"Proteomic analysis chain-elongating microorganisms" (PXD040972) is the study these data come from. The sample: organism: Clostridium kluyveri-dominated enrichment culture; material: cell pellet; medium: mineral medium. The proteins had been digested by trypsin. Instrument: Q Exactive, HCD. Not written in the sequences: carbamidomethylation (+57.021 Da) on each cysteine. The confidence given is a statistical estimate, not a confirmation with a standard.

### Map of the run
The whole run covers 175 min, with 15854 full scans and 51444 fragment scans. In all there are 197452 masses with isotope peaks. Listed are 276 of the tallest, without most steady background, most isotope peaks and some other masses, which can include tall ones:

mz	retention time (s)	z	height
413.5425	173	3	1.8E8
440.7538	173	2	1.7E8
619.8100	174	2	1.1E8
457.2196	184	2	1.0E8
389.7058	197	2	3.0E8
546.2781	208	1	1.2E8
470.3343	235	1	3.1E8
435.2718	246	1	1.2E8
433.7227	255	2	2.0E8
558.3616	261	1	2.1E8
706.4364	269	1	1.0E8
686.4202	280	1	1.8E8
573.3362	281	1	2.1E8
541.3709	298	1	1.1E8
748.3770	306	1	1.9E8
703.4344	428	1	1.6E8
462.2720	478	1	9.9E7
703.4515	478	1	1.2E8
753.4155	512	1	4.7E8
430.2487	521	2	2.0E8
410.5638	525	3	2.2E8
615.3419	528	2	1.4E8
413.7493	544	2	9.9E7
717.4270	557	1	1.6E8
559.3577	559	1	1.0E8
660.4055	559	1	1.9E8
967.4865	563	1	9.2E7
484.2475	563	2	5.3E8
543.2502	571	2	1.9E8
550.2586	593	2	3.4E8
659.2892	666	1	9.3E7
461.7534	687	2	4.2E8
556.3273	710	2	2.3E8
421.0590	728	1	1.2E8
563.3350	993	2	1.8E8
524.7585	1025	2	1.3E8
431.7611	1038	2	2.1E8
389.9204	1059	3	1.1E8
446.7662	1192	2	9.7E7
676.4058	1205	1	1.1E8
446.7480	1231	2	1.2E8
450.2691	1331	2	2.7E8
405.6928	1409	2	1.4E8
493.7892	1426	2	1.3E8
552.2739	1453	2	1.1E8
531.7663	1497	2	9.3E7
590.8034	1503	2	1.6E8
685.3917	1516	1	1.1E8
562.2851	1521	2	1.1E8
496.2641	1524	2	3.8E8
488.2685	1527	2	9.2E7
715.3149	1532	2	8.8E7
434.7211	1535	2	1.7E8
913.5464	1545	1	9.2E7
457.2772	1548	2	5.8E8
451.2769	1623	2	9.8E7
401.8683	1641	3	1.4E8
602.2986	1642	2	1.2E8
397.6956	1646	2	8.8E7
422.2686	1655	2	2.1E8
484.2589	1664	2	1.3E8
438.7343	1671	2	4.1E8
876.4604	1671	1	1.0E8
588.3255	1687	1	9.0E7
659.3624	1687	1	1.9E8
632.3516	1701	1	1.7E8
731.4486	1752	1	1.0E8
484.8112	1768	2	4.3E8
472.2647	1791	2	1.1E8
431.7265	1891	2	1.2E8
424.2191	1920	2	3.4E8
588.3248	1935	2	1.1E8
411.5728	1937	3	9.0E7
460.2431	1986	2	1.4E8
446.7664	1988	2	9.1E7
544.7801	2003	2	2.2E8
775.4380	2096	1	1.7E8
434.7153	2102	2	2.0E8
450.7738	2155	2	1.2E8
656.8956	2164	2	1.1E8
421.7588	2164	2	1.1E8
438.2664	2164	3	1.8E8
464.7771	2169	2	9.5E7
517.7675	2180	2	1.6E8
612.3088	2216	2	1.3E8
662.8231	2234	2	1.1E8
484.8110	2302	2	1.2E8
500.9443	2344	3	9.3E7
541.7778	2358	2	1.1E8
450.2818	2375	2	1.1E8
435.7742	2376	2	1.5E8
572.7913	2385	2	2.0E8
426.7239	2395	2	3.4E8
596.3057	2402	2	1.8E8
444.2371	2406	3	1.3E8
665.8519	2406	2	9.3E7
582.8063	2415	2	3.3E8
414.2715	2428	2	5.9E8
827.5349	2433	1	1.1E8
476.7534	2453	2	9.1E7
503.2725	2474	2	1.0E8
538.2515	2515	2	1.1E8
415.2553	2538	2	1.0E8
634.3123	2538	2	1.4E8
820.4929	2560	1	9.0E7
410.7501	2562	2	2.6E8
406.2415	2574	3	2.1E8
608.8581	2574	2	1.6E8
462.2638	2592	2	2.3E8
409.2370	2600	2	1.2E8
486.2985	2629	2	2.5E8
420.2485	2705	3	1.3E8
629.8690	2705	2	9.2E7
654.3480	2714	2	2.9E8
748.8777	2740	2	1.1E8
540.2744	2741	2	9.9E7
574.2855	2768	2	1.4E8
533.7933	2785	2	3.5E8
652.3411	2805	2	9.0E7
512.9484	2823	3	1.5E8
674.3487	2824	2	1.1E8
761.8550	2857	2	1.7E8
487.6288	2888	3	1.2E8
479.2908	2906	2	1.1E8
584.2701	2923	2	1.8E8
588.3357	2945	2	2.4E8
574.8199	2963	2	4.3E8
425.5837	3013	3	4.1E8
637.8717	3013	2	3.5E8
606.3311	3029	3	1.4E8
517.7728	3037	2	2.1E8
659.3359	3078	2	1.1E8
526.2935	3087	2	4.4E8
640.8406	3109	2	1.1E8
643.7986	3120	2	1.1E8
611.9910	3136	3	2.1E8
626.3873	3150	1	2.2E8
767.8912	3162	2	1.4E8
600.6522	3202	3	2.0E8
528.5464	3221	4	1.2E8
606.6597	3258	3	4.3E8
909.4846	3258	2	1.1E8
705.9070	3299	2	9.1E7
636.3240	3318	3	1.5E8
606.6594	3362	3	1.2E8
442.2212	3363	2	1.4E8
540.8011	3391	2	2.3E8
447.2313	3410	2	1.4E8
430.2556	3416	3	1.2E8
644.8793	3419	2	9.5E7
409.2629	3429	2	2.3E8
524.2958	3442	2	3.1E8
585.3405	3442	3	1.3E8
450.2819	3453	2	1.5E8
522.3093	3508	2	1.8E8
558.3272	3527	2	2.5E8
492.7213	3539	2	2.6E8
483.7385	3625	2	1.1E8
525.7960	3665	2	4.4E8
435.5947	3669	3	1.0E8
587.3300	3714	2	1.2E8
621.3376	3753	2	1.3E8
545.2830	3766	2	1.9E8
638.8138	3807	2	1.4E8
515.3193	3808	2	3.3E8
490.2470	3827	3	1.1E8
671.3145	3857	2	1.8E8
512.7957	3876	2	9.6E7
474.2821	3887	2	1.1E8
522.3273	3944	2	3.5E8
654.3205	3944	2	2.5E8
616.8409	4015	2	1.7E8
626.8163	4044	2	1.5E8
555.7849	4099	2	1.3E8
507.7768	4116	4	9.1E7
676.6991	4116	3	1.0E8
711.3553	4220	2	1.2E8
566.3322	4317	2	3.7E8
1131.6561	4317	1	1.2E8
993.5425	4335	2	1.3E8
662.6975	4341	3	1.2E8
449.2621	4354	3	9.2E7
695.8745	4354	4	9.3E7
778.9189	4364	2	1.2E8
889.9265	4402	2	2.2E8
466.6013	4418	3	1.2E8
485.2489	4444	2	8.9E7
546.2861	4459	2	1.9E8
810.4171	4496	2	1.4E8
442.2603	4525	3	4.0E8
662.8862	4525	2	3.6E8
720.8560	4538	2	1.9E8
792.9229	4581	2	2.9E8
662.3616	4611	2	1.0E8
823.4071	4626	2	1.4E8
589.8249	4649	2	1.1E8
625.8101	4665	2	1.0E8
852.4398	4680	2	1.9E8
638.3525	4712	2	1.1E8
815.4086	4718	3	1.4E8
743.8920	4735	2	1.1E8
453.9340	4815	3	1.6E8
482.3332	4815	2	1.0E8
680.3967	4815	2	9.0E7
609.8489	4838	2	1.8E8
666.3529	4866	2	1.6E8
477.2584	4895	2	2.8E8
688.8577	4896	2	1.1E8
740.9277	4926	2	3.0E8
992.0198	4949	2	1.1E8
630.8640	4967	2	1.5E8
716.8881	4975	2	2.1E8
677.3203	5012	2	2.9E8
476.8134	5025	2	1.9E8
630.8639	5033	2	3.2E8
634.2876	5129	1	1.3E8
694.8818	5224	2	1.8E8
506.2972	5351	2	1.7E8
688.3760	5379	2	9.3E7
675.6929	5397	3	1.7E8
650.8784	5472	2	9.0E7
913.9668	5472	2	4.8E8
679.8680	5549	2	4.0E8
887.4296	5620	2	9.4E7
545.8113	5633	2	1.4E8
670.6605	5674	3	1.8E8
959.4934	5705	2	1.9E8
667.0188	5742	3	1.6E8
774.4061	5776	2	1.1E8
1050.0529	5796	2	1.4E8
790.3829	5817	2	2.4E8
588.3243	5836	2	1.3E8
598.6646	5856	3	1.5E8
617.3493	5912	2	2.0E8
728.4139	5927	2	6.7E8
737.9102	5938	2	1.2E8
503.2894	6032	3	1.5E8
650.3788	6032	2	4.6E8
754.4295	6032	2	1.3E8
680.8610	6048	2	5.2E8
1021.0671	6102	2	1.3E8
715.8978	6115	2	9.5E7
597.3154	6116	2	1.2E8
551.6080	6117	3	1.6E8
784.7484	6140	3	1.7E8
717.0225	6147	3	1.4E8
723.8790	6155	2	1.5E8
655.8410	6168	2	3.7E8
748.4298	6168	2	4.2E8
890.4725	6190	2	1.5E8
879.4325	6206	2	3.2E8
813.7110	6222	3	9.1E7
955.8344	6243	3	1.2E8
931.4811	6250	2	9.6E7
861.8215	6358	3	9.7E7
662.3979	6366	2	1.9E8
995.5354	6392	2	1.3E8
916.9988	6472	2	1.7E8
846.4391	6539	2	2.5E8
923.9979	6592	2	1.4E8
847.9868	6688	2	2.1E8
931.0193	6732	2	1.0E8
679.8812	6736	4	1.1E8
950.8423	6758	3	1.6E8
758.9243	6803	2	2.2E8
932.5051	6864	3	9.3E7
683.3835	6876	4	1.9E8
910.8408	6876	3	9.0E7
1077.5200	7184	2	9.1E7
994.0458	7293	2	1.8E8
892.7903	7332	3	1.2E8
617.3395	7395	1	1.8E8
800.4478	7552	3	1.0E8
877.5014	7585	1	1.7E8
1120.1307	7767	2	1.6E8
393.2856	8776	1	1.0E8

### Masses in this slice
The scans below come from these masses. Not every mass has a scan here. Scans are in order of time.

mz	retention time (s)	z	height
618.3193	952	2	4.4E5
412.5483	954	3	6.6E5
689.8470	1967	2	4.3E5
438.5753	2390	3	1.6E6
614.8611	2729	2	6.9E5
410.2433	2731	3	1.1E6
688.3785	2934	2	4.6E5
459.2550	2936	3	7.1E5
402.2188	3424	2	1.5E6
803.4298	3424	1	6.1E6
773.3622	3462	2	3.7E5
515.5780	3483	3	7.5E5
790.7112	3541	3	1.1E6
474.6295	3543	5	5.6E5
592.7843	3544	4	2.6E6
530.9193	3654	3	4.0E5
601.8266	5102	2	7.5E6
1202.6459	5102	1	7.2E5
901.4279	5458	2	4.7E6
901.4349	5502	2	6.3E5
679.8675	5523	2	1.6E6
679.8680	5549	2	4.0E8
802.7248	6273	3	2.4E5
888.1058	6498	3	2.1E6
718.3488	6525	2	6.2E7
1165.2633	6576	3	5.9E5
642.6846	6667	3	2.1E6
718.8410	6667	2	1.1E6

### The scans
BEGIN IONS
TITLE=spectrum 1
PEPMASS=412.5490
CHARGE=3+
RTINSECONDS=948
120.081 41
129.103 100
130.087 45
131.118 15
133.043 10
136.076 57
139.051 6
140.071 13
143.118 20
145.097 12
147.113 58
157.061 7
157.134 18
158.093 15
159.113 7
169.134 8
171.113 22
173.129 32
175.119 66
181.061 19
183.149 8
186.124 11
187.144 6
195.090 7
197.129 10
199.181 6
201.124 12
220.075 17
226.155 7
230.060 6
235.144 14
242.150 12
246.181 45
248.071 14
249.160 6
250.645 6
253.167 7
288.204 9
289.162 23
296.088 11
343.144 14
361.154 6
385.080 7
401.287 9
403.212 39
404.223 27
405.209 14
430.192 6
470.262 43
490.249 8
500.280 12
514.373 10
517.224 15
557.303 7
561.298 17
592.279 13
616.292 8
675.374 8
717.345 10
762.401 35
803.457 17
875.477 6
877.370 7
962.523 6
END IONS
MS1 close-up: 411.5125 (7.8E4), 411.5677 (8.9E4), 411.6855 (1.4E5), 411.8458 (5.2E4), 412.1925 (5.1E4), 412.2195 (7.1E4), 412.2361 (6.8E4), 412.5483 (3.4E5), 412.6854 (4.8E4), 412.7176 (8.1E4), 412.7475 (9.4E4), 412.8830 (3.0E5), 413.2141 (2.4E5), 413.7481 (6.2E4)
Fragment annotation: 129.103 y1-H2O, 130.087 y1-NH3, 133.043 Imm-C(cam), 147.113 y1, 246.181 y2, 343.144 b3-H2O, 361.154 b3, 430.192 internal-GKED, 490.249 y4, 675.374 y6, 762.401 y7, 875.477 y8, 962.523 y9
Suggested sequence: ICSISGKEDVK
Posterior probability: 99%
Next best: none

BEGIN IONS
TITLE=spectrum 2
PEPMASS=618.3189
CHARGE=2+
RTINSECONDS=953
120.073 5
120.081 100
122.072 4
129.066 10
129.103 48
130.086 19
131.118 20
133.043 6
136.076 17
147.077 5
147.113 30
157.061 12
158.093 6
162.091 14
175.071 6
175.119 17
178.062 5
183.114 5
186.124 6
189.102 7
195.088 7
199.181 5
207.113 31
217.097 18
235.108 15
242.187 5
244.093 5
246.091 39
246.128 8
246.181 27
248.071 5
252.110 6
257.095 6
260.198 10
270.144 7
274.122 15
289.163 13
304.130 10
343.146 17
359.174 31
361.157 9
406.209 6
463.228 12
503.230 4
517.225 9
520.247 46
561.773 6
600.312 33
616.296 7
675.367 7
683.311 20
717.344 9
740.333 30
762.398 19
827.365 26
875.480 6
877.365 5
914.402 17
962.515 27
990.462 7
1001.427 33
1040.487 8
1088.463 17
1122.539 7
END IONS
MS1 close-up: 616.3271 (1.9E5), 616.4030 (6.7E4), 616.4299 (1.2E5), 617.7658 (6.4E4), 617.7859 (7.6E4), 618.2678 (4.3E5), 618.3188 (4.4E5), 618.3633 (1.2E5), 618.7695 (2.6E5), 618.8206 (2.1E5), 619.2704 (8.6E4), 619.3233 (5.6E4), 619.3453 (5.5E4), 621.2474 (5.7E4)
The same neutral mass as scan 1, in a different charge state and at about the same time. Shared peaks include scan 1's b3, y1, y2, y6, y7, y8 and y9.
Fragment annotation: 129.103 y1-H2O, 130.086 y1-NH3, 133.043 Imm-C(cam), 147.113 y1, 246.128 a2, 246.181 y2, 274.122 b2, 343.146 b3-H2O, 361.157 b3, 561.773 y10²⁺, 675.367 y6, 762.398 y7, 875.480 y8, 962.515 y9, 990.462 b9, 1122.539 y10
Suggested sequence: ICSISGKEDVK
Posterior probability: 99%
Next best: none

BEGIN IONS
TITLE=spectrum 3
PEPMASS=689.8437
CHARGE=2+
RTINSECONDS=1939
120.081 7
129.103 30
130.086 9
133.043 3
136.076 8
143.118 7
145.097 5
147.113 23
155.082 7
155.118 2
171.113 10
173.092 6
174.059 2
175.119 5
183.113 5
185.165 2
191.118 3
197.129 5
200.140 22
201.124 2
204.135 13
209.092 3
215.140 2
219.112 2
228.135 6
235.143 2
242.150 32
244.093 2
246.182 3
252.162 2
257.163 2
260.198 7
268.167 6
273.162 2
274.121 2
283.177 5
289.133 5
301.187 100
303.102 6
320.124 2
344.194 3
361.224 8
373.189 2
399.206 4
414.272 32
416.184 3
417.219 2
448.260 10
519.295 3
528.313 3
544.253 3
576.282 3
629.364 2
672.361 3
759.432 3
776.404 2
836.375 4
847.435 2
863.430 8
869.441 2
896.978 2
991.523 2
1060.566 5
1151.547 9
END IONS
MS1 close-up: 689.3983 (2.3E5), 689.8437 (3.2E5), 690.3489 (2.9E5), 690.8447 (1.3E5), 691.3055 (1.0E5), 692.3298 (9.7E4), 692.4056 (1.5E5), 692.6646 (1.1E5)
Fragment annotation: 129.103 y1-H2O, 130.086 y1-NH3, 133.043 Imm-C(cam), 147.113 y1, 200.140 a2, 228.135 b2, 260.198 y2, 576.282 y9²⁺, 776.404 y6, 863.430 y7, 991.523 y8, 1151.547 y9
Suggested sequence: NICKSCLNELK
Posterior probability: 99%
Next best: none

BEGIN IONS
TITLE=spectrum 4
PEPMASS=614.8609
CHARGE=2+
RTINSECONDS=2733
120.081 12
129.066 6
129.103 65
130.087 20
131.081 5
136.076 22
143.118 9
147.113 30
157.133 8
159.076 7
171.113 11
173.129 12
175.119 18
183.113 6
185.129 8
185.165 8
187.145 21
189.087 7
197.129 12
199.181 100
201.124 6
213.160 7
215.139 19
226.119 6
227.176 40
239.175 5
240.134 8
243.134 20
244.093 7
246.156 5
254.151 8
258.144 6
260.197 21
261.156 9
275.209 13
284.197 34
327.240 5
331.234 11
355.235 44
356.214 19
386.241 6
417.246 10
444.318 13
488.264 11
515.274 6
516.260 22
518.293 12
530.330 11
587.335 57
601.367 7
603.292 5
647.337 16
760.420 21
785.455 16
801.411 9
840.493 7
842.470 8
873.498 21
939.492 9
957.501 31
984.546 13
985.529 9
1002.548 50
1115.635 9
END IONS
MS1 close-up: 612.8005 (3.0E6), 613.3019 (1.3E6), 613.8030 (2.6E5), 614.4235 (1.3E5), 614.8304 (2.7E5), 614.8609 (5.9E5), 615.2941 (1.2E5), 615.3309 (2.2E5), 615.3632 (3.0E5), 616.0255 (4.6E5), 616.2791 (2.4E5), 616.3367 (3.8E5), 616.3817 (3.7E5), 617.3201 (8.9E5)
Fragment annotation: 129.103 y1-H2O, 130.087 y1-NH3, 147.113 y1, 199.181 a2, 227.176 b2, 275.209 y2, 356.214 b3, 386.241 y3-H2O, 518.293 y4, 647.337 y5, 760.420 y6, 873.498 y7, 984.546 y8-H2O, 985.529 y8-NH3, 1002.548 y8, 1115.635 y9
Suggested sequence: IIELLENEKK
Posterior probability: 99%
Next best: none

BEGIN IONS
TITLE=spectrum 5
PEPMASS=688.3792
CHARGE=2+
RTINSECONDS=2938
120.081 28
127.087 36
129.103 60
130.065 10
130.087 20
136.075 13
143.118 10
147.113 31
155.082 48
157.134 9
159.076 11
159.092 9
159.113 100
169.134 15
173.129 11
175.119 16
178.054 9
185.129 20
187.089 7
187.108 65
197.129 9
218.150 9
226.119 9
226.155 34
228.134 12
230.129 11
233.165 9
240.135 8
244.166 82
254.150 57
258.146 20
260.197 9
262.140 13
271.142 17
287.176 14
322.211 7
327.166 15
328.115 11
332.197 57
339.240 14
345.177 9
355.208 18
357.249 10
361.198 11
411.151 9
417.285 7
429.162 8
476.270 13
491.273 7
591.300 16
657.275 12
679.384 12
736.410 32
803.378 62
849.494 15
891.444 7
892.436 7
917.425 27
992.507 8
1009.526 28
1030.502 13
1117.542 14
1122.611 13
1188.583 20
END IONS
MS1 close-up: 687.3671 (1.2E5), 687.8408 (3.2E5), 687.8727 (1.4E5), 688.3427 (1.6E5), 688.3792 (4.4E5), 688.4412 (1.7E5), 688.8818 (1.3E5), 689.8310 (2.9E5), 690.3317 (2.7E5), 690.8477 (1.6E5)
Fragment annotation: 127.087 a2, 129.103 y1-H2O, 130.087 y1-NH3, 147.113 y1, 155.082 b2, 218.150 y2, 226.155 a3, 254.150 b3, 355.208 y3, 679.384 y6, 736.410 y7, 849.494 y8, 891.444 b9-NH3, 992.507 y9-NH3, 1009.526 y9, 1122.611 y10
Suggested sequence: GPVICIGPNIHAK
Posterior probability: 99%
Next best: none
Looks chimeric with: SVASLNPDDTIDK, 2+, precursor 687.84. Ions: 187.108 b2, 258.146 b3, 262.140 y2, 345.177 b4, 476.270 y4, 591.300 y5, 803.378 y7, 917.425 y8, 1030.502 y9, 1117.542 y10, 1188.583 y11

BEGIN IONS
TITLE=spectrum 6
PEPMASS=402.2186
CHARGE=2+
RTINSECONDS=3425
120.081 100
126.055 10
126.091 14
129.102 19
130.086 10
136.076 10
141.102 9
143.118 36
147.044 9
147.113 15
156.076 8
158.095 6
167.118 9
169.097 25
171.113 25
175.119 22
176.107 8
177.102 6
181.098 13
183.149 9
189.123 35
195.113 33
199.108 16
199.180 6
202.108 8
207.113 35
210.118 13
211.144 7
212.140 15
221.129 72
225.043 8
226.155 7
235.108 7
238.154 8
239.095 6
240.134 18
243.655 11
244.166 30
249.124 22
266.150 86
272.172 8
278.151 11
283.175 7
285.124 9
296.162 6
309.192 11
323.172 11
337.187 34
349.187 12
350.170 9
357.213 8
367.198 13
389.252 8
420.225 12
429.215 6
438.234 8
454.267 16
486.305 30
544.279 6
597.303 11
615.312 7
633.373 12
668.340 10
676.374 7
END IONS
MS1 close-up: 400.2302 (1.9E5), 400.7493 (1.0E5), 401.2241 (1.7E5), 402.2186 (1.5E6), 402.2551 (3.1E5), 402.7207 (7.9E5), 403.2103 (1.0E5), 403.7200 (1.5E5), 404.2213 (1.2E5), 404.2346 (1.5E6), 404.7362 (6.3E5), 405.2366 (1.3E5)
Fragment annotation: 120.081 Imm-F, 171.113 y2-H2O, 189.123 y2, 221.129 a2, 240.134 internal-PAA, 249.124 b2, 266.150 internal-PPA, 278.151 internal-TPP-H2O, 296.162 internal-TPP, 337.187 internal-PPAA, 350.170 b3, 357.213 y4, 367.198 internal-TPPA, 429.215 b4-H2O, 454.267 y5, 544.279 b5, 597.303 b6-H2O, 615.312 b6, 668.340 b7-H2O
Suggested sequence: TFTPPAAV
Posterior probability: 95%
Next best: none

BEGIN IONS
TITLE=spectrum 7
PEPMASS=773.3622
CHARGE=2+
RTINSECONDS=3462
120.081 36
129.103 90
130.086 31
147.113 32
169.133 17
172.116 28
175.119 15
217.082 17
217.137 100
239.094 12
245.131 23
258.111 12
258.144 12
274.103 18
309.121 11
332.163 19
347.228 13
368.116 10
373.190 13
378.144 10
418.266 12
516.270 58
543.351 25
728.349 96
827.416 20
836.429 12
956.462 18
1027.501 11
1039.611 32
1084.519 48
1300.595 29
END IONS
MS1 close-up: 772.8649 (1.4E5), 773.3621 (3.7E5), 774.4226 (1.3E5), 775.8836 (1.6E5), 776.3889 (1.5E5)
Fragment annotation: 120.081 Imm-F, 175.119 y1, 217.082 internal-SE, 217.137 a2, 245.131 b2, 274.103 internal-SEG, 332.163 b3, 516.270 y4, 728.349 y6, 1027.501 y9, 1084.519 y10, 1300.595 y12
Suggested sequence: MLSEGGEIPDHFGR via the M+1 peak
Posterior probability: 99%
Next best: none

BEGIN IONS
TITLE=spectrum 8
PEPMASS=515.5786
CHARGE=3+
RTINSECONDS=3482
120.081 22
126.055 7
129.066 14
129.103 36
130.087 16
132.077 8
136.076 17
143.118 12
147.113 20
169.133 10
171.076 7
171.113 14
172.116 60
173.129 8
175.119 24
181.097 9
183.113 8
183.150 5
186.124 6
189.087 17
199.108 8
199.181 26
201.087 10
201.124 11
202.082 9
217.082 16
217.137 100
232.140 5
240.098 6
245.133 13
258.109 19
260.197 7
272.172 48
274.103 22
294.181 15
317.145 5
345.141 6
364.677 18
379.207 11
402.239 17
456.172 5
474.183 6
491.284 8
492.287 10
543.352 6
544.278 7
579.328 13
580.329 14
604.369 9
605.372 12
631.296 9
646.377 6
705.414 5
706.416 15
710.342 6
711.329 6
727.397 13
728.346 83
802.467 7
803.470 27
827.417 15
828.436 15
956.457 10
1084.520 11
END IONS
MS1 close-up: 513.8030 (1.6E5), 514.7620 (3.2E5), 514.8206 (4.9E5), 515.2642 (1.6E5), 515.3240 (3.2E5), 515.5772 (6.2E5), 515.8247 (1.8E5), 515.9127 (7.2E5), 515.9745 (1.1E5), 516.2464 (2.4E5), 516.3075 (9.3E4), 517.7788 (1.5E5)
Fragment annotation: 120.081 Imm-F, 175.119 y1, 217.137 a2, 232.140 y2, 245.133 b2, 274.103 internal-SEG, 364.677 y6²⁺, 379.207 y3, 631.296 y5, 710.342 y6-H2O, 711.329 y6-NH3, 728.346 y6, 1084.520 y10
Suggested sequence: MLSEGGEIPDHFGR
Posterior probability: 99%
Next best: none

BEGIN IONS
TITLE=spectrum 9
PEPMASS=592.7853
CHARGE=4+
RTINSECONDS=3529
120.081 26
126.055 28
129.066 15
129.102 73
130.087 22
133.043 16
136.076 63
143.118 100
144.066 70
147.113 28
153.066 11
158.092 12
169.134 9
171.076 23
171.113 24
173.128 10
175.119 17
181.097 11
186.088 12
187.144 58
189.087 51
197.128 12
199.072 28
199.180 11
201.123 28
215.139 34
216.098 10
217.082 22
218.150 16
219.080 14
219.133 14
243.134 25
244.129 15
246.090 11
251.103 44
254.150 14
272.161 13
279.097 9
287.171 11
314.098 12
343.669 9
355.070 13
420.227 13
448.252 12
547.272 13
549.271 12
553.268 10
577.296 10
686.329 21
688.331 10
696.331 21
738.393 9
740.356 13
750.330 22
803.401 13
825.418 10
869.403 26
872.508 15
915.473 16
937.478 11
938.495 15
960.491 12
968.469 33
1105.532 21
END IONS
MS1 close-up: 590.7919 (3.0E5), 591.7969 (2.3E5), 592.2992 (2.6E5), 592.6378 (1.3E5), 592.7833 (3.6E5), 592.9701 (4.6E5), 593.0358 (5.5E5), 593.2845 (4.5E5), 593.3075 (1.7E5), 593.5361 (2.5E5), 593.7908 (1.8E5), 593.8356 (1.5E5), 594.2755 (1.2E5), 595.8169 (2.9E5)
Fragment annotation: 129.102 y1-H2O, 130.087 y1-NH3, 133.043 Imm-C(cam), 136.076 Imm-Y, 147.113 y1, 189.087 a2, 199.072 b2-H2O, 201.123 y2-NH3, 217.082 b2, 218.150 y2, 314.098 b3-H2O, 343.669 y6²⁺, 420.227 y4, 549.271 y5, 686.329 y6, 915.473 y8, 937.478 y16²⁺
Suggested sequence: DTN[+0.9840]YCTLDKIEVTKHEAMAK
Posterior probability: 80%
Next best: DTNYCTLDKIEVTKHEAMAK via the M+1 peak, probability 10%
Deamidation and a 13C precursor both add about 1 Da.

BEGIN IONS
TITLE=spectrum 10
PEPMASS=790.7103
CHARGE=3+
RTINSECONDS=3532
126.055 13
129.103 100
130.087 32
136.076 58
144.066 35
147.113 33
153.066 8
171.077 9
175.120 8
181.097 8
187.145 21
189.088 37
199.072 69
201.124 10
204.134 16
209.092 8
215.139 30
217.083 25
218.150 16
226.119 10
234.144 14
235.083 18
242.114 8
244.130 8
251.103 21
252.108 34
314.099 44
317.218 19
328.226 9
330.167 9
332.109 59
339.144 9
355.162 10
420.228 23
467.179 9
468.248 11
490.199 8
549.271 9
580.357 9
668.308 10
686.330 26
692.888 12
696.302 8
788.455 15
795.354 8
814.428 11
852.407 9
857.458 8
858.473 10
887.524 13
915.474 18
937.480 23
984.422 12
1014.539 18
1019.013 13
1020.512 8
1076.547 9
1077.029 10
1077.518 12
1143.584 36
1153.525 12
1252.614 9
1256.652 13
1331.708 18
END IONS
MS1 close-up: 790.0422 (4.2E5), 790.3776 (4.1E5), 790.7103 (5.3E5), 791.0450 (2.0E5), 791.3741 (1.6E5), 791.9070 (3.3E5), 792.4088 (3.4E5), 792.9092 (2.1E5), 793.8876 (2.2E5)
Fragment annotation: 129.103 y1-H2O, 130.087 y1-NH3, 136.076 Imm-Y, 147.113 y1, 187.145 internal-TL-CO, 189.088 a2, 199.072 b2-H2O, 201.124 y2-NH3, 215.139 internal-TL, 217.083 b2, 218.150 y2, 244.130 internal-DK, 314.099 b3-H2O, 330.167 internal-TLD, 332.109 b3, 420.228 y4, 490.199 internal-CTLD, 549.271 y5, 686.330 y6, 692.888 y12²⁺, 814.428 y7, 857.458 y15²⁺, 915.474 y8, 937.480 y16²⁺, 1014.539 y9, 1019.013 y17²⁺, 1143.584 y10
Suggested sequence: DTN[+0.9840]YCTLDKIEVTKHEAMAK via the M+2 peak
Posterior probability: 90%
Next best: none

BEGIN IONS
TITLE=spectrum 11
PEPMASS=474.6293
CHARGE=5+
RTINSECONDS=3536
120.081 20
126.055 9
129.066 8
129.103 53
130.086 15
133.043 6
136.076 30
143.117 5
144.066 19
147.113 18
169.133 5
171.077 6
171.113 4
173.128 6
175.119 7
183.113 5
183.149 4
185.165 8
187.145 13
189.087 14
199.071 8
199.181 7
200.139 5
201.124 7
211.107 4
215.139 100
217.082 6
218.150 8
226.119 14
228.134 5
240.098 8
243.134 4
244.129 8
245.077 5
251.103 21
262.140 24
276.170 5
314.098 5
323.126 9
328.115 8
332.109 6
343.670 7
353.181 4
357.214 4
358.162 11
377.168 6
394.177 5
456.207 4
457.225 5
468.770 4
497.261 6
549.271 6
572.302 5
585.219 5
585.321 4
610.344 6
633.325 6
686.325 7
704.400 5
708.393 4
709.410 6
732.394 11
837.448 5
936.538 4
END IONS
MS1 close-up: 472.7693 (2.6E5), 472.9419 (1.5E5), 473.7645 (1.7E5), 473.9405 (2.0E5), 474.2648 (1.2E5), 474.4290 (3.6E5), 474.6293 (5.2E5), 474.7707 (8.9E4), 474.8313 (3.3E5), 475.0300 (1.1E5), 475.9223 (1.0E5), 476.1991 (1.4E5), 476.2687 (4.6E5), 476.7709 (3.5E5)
Fragment annotation: 129.103 y1-H2O, 130.086 y1-NH3, 133.043 Imm-C(cam), 136.076 Imm-Y, 147.113 y1, 189.087 a2, 199.071 b2-H2O, 200.139 y2-H2O, 201.124 y2-NH3, 217.082 b2, 218.150 y2, 314.098 b3-H2O, 332.109 b3, 343.670 y6²⁺, 357.214 internal-LDK, 549.271 y5, 686.325 y6
Suggested sequence: DTN[+0.9840]YCTLDKIEVTKHEAMAK via the M+1 peak
Posterior probability: 90%
Next best: none

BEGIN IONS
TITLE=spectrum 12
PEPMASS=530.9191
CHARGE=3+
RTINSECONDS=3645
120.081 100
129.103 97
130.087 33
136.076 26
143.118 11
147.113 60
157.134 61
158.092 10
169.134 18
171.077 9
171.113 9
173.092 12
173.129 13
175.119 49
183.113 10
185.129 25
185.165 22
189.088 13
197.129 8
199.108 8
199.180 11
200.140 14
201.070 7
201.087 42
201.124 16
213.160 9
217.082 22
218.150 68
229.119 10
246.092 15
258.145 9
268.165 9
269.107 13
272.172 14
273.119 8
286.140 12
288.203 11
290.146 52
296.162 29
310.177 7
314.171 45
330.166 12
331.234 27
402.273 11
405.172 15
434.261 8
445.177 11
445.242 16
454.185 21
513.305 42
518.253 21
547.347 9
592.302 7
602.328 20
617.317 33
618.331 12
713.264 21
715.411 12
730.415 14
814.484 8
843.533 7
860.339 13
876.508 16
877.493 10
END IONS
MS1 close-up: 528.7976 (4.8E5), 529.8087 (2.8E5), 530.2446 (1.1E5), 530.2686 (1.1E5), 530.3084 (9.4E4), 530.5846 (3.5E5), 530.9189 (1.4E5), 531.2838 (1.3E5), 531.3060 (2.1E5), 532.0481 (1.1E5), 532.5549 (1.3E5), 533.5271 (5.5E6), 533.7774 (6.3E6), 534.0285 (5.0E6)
Fragment annotation: 120.081 Imm-F, 158.092 y1-NH3, 175.119 y1, 269.107 b2, 273.119 y2-NH3, 290.146 y2, 405.172 y3, 518.253 y4, 617.317 y5, 713.264 b7, 730.415 y6, 860.339 b8, 877.493 y7
Suggested sequence: MHGTGNDFIVIDDR via the M+1 peak
Posterior probability: 99%
Next best: none

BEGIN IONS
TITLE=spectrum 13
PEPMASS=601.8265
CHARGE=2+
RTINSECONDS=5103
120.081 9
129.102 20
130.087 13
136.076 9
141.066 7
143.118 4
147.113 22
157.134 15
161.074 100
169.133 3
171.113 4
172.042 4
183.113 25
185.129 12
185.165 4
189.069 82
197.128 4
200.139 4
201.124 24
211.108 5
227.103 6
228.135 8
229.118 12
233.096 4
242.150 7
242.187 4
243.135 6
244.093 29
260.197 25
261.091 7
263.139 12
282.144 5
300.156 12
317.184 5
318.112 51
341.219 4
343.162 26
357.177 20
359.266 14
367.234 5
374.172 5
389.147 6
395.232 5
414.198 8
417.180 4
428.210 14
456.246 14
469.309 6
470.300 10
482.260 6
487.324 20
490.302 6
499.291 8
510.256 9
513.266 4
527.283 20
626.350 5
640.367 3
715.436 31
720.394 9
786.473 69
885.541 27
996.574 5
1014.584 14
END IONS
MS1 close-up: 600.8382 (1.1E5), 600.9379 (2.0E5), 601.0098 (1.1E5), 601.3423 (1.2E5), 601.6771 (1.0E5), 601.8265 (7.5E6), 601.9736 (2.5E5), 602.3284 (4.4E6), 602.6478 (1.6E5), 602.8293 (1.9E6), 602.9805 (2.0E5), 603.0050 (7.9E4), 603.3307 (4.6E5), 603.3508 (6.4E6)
Fragment annotation: 129.102 y1-H2O, 130.087 y1-NH3, 143.118 internal-VA-CO, 147.113 y1, 157.134 internal-AI-CO, 161.074 a2, 171.113 internal-VA, 185.129 internal-AI, 189.069 b2, 200.139 internal-QV-CO, 201.124 internal-EV-CO, 211.108 internal-EV-H2O, 228.135 internal-QV, 229.118 internal-EV, 233.096 internal-ME-CO, 242.187 y2-H2O, 244.093 internal-DQ, 260.197 y2, 261.091 internal-ME, 282.144 internal-EVA-H2O, 300.156 internal-EVA, 318.112 b3, 341.219 internal-QVL, 343.162 internal-DQV, 357.177 internal-IDQ, 359.266 y3, 417.180 b4, 456.246 internal-IDQV, 470.300 y4-NH3, 487.324 y4, 715.436 y6, 786.473 y7, 885.541 y8, 996.574 y9-H2O, 1014.584 y9
Suggested sequence: GMEVAIDQVLK
Posterior probability: 99%
Next best: none

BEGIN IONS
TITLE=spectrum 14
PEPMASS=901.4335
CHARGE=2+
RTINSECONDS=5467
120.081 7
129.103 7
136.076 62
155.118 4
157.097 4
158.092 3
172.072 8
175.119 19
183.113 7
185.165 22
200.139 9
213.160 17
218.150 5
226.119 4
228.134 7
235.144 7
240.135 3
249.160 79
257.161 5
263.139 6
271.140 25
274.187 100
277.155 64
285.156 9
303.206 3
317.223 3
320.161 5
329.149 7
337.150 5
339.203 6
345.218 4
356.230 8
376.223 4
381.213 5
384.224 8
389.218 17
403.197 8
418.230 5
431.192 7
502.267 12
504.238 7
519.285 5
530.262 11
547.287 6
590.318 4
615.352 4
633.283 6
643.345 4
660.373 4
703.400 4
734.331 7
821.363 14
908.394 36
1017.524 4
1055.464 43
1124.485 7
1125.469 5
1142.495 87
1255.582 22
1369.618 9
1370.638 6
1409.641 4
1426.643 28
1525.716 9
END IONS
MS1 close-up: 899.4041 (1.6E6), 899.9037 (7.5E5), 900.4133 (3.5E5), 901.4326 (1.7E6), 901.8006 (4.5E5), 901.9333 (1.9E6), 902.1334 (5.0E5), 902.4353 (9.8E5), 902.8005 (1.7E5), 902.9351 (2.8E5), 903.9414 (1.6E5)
Fragment annotation: 120.081 Imm-F, 129.103 internal-VG-CO, 136.076 Imm-Y, 157.097 internal-VG, 158.092 y1-NH3, 172.072 internal-GN, 175.119 y1, 200.139 internal-NL-CO, 228.134 internal-NL, 235.144 internal-YV-CO, 249.160 a2, 257.161 y2-NH3, 263.139 internal-YV, 271.140 internal-VGN, 274.187 y2, 277.155 b2, 285.156 internal-GNL, 320.161 internal-YVG, 376.223 b3, 384.224 internal-VGNL, 389.218 y3, 504.238 y4, 530.262 b5-NH3, 547.287 b5, 633.283 y5, 643.345 b6-NH3, 660.373 b6, 734.331 y6, 821.363 y7, 908.394 y8, 1055.464 y9, 1124.485 y10-H2O, 1125.469 y10-NH3, 1142.495 y10, 1255.582 y11, 1369.618 y12, 1426.643 y13, 1525.716 y14
Suggested sequence: LYVGNLSFSSTEDDVR
Posterior probability: 99%
Next best: none

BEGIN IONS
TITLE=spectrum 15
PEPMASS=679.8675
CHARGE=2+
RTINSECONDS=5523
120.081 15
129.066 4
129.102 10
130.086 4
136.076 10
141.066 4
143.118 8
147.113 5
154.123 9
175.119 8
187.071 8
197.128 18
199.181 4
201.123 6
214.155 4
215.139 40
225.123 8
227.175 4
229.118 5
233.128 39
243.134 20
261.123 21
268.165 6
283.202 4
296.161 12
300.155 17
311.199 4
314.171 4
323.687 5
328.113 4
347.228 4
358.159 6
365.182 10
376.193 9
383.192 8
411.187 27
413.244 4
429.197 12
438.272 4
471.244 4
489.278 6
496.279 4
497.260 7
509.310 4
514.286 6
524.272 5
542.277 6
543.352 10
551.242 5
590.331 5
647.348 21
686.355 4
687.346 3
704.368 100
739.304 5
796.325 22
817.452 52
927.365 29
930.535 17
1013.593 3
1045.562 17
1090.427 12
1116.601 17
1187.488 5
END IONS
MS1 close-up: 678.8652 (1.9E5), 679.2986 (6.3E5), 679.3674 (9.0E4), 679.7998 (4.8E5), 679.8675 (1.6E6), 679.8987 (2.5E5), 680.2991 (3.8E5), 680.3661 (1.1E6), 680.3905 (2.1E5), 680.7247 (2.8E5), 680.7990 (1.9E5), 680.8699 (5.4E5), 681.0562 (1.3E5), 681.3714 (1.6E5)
Fragment annotation: 175.119 y1, 187.071 internal-AD, 199.181 internal-LL-CO, 201.123 internal-DL-CO, 215.139 a2, 225.123 b2-H2O, 227.175 internal-LL, 229.118 internal-DL, 243.134 b2, 296.161 b3-H2O, 300.155 internal-LAD, 314.171 b3, 376.193 y4, 411.187 b4-H2O, 429.197 b4, 489.278 y5, 514.286 a5, 524.272 b5-H2O, 542.277 b5, 590.331 y6, 647.348 y7, 686.355 y8-H2O, 687.346 y8-NH3, 704.368 y8, 817.452 y9, 930.535 y10, 1045.562 y11, 1116.601 y12
Suggested sequence: ELADLLGGTIGGSR
Posterior probability: 99%
Next best: none

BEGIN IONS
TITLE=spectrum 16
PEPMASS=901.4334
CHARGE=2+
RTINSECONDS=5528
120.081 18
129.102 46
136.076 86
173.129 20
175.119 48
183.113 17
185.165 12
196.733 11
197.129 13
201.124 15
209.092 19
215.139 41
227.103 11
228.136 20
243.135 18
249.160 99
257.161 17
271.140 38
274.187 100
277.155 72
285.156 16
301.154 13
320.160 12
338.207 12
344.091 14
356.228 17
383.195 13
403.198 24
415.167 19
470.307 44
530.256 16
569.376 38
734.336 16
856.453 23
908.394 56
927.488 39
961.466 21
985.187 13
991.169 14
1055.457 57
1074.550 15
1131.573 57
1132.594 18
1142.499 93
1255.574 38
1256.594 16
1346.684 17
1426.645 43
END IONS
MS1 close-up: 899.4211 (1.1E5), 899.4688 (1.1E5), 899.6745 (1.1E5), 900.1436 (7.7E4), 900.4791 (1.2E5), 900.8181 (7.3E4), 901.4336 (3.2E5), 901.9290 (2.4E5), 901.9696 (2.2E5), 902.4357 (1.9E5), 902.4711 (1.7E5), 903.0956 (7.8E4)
The same precursor as scan 14. Recurring here: scan 14's y1, y2, y6, y8, y9, y10, y11 and y13.
Fragment annotation: 120.081 Imm-F, 136.076 Imm-Y, 173.129 internal-LS-CO, 175.119 y1, 183.113 internal-LS-H2O, 201.124 internal-LS, 228.136 internal-NL, 249.160 a2, 257.161 y2-NH3, 271.140 internal-VGN, 274.187 y2, 277.155 b2, 285.156 internal-GNL, 320.160 internal-YVG, 530.256 b5-NH3, 734.336 y6, 908.394 y8, 1055.457 y9, 1142.499 y10, 1255.574 y11, 1426.645 y13
Suggested sequence: LYVGNLSFSSTEDDVR
Posterior probability: 99%
Next best: none

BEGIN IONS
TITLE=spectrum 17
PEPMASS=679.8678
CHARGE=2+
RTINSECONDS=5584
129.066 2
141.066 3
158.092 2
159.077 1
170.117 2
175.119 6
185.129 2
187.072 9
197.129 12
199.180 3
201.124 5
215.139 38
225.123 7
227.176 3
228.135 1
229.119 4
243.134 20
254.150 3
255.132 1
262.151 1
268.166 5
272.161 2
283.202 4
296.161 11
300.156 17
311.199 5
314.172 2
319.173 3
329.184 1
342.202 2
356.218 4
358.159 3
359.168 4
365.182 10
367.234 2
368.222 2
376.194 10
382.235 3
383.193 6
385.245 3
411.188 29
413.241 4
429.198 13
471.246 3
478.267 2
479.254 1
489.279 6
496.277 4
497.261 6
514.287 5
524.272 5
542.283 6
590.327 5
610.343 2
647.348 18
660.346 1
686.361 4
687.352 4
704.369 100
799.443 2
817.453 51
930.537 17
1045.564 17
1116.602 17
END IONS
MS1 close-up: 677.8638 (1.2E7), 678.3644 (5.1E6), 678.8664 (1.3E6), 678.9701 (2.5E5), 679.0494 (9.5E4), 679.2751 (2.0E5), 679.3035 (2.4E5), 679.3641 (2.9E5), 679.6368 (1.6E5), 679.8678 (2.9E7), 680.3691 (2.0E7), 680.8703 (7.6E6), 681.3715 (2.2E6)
Same precursor as scan 15. Recurring here: scan 15's y5, y6, y7, y8, y9, y10, y11 and y12.
Fragment annotation: 141.066 internal-GT-H2O, 158.092 y1-NH3, 159.077 internal-GT, 175.119 y1, 185.129 internal-LA, 187.072 internal-AD, 199.180 internal-LL-CO, 201.124 internal-DL-CO, 215.139 a2, 225.123 b2-H2O, 227.176 internal-LL, 228.135 internal-LGG, 229.119 internal-DL, 243.134 b2, 254.150 internal-GTI-H2O, 262.151 y2, 272.161 internal-GTI, 296.161 b3-H2O, 300.156 internal-LAD, 314.172 b3, 319.173 y3, 329.184 internal-LGGT, 342.202 internal-DLL, 359.168 y4-NH3, 376.194 y4, 411.188 b4-H2O, 413.241 internal-LADL, 429.198 b4, 489.279 y5, 514.287 a5, 524.272 b5-H2O, 542.283 b5, 590.327 y6, 647.348 y7, 686.361 y8-H2O, 704.369 y8, 799.443 y9-H2O, 817.453 y9, 930.537 y10, 1045.564 y11, 1116.602 y12
Suggested sequence: ELADLLGGTIGGSR
Posterior probability: 99%
Next best: none

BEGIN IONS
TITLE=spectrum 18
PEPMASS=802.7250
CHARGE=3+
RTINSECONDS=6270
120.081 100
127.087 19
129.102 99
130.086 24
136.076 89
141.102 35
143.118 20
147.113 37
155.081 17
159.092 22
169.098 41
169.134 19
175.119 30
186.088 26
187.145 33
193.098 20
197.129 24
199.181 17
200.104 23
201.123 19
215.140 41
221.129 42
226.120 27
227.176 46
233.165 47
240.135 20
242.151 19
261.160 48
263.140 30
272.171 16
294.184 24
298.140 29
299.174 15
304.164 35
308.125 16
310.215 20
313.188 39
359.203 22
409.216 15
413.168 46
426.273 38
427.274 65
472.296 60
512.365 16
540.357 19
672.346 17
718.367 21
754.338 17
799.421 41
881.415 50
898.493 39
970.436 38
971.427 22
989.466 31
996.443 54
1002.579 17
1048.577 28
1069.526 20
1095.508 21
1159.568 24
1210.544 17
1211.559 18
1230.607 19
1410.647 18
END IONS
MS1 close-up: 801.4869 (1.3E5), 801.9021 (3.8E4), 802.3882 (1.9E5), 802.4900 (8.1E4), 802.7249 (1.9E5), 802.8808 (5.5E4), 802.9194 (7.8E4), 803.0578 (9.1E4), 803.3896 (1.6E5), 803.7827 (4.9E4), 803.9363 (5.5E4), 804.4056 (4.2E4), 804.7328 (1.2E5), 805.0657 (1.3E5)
Fragment annotation: 136.076 Imm-Y, 175.119 y1, 226.120 b2-H2O, 272.171 y2, 298.140 internal-PAE, 359.203 y3, 413.168 internal-PAED, 472.296 y4, 718.367 y6, 754.338 y13²⁺, 799.421 b7, 881.415 y7, 898.493 b8, 996.443 y8, 1048.577 b10-H2O, 1095.508 y9, 1210.544 y10, 1410.647 y12
Suggested sequence: DKEDVIVVPAEDVDYMDLSPR via the M+1 peak
Posterior probability: 99%
Next best: none

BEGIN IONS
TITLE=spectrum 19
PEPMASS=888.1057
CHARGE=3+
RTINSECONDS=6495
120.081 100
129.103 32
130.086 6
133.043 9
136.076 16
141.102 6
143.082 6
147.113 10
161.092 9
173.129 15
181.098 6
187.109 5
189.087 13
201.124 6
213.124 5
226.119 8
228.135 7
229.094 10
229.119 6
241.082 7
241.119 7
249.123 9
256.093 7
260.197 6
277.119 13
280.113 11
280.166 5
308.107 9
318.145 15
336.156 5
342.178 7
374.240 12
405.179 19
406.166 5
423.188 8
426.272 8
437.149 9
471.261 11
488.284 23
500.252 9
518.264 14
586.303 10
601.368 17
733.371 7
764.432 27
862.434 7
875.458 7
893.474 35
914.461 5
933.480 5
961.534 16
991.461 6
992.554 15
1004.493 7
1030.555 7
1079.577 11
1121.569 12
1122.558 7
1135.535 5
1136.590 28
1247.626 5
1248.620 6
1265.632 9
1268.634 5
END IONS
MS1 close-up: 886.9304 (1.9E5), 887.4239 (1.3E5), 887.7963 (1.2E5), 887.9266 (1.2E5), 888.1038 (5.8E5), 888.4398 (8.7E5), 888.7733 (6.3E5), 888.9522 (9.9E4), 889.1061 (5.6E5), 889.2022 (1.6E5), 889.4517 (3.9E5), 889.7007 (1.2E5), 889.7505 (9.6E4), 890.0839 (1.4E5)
Fragment annotation: 120.081 Imm-F, 129.103 y1-H2O, 130.086 y1-NH3, 133.043 Imm-C(cam), 136.076 Imm-Y, 147.113 y1, 161.092 a2, 173.129 internal-SI-CO, 187.109 internal-SV, 189.087 b2, 201.124 internal-SI, 228.135 internal-LN, 229.094 internal-NN, 229.119 internal-VE, 249.123 internal-TF, 260.197 y2, 277.119 internal-FE, 280.113 internal-CF-CO, 308.107 internal-CF, 318.145 b3-H2O, 336.156 b3, 342.178 internal-LNN, 374.240 y3, 405.179 b4-H2O, 423.188 b4, 426.272 internal-SIKP, 437.149 internal-CFE, 471.261 y4-NH3, 488.284 y4, 518.264 b5-H2O, 601.368 y5, 764.432 y6, 875.458 y7-H2O, 893.474 y7, 961.534 b9, 991.461 y17-NH3²⁺, 1079.577 y9, 1121.569 b10, 1136.590 y10, 1247.626 y11-H2O, 1248.620 y11-NH3, 1265.632 y11, 1268.634 b11
Suggested sequence: STFSIKPTVCFEEGSVEYLNNLK
Posterior probability: 99%
Next best: none

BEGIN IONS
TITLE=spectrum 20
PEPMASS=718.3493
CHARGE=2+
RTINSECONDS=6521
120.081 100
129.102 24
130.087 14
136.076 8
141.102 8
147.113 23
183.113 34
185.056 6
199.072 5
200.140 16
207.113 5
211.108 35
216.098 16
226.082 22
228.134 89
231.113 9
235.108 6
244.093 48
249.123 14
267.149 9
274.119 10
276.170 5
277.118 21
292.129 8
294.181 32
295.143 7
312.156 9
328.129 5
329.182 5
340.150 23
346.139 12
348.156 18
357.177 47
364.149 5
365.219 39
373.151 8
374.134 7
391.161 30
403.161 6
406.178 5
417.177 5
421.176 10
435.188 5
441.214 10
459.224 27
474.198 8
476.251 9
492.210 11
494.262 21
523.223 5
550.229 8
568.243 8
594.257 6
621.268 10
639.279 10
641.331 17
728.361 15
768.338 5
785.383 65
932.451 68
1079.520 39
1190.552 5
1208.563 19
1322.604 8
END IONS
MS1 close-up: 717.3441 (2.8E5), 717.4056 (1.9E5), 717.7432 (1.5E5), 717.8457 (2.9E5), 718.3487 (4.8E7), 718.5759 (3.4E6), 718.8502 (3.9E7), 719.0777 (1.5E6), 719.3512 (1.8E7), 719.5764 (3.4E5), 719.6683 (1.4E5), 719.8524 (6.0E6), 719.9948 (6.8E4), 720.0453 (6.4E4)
Fragment annotation: 120.081 Imm-F, 129.102 y1-H2O, 130.087 y1-NH3, 147.113 y1, 200.140 a2, 207.113 internal-SF-CO, 211.108 b2-NH3, 216.098 internal-NE-CO, 226.082 internal-NE-H2O, 228.134 b2, 235.108 internal-SF, 244.093 internal-NE, 249.123 internal-EF-CO, 267.149 internal-FF-CO, 274.119 internal-FGS-H2O, 276.170 y2-H2O, 277.118 internal-EF, 292.129 internal-FGS, 294.181 y2, 295.143 internal-FF, 329.182 a3, 340.150 b3-NH3, 346.139 internal-SFE-H2O, 348.156 internal-FEA, 357.177 b3, 364.149 internal-SFE, 365.219 y3, 373.151 internal-NEF-H2O, 391.161 internal-NEF, 435.188 internal-SFEA, 476.251 y4-H2O, 494.262 y4, 641.331 y5, 728.361 y6, 785.383 y7, 932.451 y8, 1079.520 y9, 1190.552 y10-H2O, 1208.563 y10, 1322.604 y11
Suggested sequence: INEFFGSFEAFK
Posterior probability: 99%
Next best: none

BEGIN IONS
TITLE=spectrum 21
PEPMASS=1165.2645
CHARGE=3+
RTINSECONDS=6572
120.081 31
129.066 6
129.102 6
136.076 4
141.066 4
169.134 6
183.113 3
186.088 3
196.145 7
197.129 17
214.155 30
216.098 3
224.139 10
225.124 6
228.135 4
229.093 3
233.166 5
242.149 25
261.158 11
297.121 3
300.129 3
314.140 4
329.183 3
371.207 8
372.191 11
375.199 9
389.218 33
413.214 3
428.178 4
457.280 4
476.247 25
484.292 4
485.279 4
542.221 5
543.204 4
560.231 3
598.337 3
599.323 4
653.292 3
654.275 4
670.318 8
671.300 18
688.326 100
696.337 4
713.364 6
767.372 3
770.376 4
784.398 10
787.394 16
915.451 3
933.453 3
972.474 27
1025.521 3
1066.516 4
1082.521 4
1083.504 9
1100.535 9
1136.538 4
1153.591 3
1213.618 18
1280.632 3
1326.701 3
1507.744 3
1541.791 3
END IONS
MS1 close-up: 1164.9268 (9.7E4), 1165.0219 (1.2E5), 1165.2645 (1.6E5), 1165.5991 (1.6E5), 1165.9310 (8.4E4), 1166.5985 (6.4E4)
Fragment annotation: 120.081 Imm-F, 129.102 y1-H2O, 169.134 internal-VP-CO, 186.088 internal-NA, 197.129 internal-VP, 214.155 a2, 216.098 internal-NT, 224.139 b2-H2O, 225.124 b2-NH3, 228.135 internal-LN, 229.093 internal-NN, 242.149 b2, 261.158 y2, 300.129 internal-NNA, 329.183 internal-INT, 371.207 b3-H2O, 372.191 b3-NH3, 375.199 y3, 389.218 b3, 413.214 internal-LNNA, 428.178 internal-PDTN, 476.247 y4, 484.292 b4-H2O, 485.279 b4-NH3, 542.221 internal-PDTNN, 598.337 b5-H2O, 599.323 b5-NH3, 670.318 y6-H2O, 671.300 y6-NH3, 688.326 y6, 713.364 b6-NH3, 770.376 y7-NH3, 784.398 b7-NH3, 787.394 y7, 915.451 y8, 972.474 y9, 1082.521 y10-H2O, 1083.504 y10-NH3, 1100.535 y10, 1213.618 y11, 1326.701 y12, 1541.791 y14
Suggested sequence: QLFLNNASIEQEHLNSINTILQGQVPDTNNK via the M+1 peak
Posterior probability: 85%
Next best: none of these, probability 15%

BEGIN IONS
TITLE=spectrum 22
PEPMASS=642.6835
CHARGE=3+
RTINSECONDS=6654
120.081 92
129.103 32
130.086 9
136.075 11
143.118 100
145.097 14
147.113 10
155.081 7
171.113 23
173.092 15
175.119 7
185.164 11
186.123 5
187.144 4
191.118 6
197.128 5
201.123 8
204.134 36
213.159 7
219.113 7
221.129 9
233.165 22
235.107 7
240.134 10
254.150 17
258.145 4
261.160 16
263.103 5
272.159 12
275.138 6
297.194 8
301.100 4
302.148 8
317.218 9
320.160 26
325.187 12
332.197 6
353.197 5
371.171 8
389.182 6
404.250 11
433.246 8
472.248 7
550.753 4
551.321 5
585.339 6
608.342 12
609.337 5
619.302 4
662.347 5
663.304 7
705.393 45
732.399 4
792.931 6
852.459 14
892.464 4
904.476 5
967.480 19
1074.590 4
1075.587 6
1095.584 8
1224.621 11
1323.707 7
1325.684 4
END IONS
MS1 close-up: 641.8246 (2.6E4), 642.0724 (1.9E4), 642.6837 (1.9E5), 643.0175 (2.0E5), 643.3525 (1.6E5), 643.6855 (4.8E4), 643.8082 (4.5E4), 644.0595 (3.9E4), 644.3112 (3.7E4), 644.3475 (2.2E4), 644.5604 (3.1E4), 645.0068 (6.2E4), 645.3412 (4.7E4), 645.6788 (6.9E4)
Fragment annotation: 120.081 Imm-F, 129.103 y1-H2O, 130.086 y1-NH3, 143.118 a2, 145.097 internal-TA-CO, 147.113 y1, 155.081 internal-PG, 171.113 b2, 173.092 internal-TA, 185.164 internal-IV-CO, 186.123 y2-H2O, 191.118 internal-AF-CO, 201.123 internal-SI, 204.134 y2, 213.159 internal-IV, 219.113 internal-AF, 233.165 internal-FI-CO, 235.107 internal-FS, 240.134 internal-EK-H2O, 254.150 b3-H2O, 258.145 internal-EK, 261.160 internal-FI, 263.103 internal-DF, 272.159 b3, 302.148 internal-FPG, 317.218 y3, 320.160 internal-TAF, 325.187 b4-H2O, 332.197 internal-AFI, 353.197 y7²⁺, 389.182 internal-PGFS, 404.250 y4, 433.246 internal-ITAF, 472.248 b5-H2O, 551.321 y5, 585.339 b6-H2O, 608.342 y6, 662.347 y12²⁺, 705.393 y7, 852.459 y8, 967.480 y9, 1074.590 b10, 1095.584 y10, 1224.621 y11, 1323.707 y12
Suggested sequence: GITAFIVEKDFPGFSIGK
Posterior probability: 99%
Next best: none

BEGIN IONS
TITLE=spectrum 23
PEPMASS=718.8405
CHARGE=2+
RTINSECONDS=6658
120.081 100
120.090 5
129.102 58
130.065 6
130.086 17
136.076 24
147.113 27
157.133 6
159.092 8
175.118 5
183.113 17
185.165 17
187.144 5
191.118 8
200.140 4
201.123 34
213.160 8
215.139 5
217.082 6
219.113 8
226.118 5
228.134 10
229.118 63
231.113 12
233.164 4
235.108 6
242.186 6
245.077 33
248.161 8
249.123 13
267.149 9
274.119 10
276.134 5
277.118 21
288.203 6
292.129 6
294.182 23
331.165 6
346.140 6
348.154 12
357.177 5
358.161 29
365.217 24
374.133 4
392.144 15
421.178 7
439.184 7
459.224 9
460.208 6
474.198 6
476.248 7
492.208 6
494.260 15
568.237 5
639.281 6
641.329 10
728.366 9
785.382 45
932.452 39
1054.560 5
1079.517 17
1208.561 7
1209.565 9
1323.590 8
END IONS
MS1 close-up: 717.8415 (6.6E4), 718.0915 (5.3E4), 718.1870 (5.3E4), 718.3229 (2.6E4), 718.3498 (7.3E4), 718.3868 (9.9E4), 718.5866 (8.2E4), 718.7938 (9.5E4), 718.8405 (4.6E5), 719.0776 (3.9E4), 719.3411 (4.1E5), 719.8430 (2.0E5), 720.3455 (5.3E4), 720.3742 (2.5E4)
Compared with scan 20, this peptide measures about 0.98 Da heavier. The peaks in common include scan 20's y3, y4, y5, y6, y7, y8, y9 and y10. Moved by the same mass: scan 20's b2 to 229.118, b3 to 358.161, y11 to 1323.590.
Fragment annotation: 120.081 Imm-F, 129.102 y1-H2O, 130.086 y1-NH3, 147.113 y1, 191.118 internal-AF-CO, 201.123 a2, 217.082 internal-N[+0.9840]E-CO, 219.113 internal-AF, 229.118 b2, 235.108 internal-SF, 245.077 internal-N[+0.9840]E, 249.123 internal-EF-CO, 274.119 internal-FGS-H2O, 277.118 internal-EF, 292.129 internal-FGS, 294.182 y2, 348.154 internal-FEA, 358.161 b3, 365.217 y3, 374.133 internal-N[+0.9840]EF-H2O, 392.144 internal-N[+0.9840]EF, 476.248 y4-H2O, 494.260 y4, 641.329 y5, 728.366 y6, 785.382 y7, 932.452 y8, 1079.517 y9, 1208.561 y10, 1209.565 y10+i, 1323.590 y11
Suggested sequence: IN[+0.9840]EFFGSFEAFK
Posterior probability: 99%
Next best: none

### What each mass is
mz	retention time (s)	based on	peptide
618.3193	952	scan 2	ICSISGKEDVK
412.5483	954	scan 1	ICSISGKEDVK
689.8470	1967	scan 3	NICKSCLNELK
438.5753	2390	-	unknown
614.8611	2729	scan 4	IIELLENEKK
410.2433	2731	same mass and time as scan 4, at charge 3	IIELLENEKK
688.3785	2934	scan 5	GPVICIGPNIHAK
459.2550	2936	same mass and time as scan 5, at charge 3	GPVICIGPNIHAK
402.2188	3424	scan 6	TFTPPAAV
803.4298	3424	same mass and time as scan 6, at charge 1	TFTPPAAV
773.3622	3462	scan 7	MLSEGGEIPDHFGR via the M+1 peak
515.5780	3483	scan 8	MLSEGGEIPDHFGR
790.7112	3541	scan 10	DTN[+0.9840]YCTLDKIEVTKHEAMAK via the M+2 peak
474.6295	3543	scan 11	DTN[+0.9840]YCTLDKIEVTKHEAMAK via the M+1 peak
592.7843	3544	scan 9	DTN[+0.9840]YCTLDKIEVTKHEAMAK (uncertain)
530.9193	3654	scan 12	MHGTGNDFIVIDDR via the M+1 peak
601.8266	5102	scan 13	GMEVAIDQVLK
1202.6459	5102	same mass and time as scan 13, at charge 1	GMEVAIDQVLK
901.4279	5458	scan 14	LYVGNLSFSSTEDDVR
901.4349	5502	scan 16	LYVGNLSFSSTEDDVR
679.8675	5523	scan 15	ELADLLGGTIGGSR
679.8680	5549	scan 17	ELADLLGGTIGGSR
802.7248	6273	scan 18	DKEDVIVVPAEDVDYMDLSPR via the M+1 peak
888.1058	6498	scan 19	STFSIKPTVCFEEGSVEYLNNLK
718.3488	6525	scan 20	INEFFGSFEAFK
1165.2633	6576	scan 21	QLFLNNASIEQEHLNSINTILQGQVPDTNNK via the M+1 peak
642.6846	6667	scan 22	GITAFIVEKDFPGFSIGK
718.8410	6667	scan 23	IN[+0.9840]EFFGSFEAFK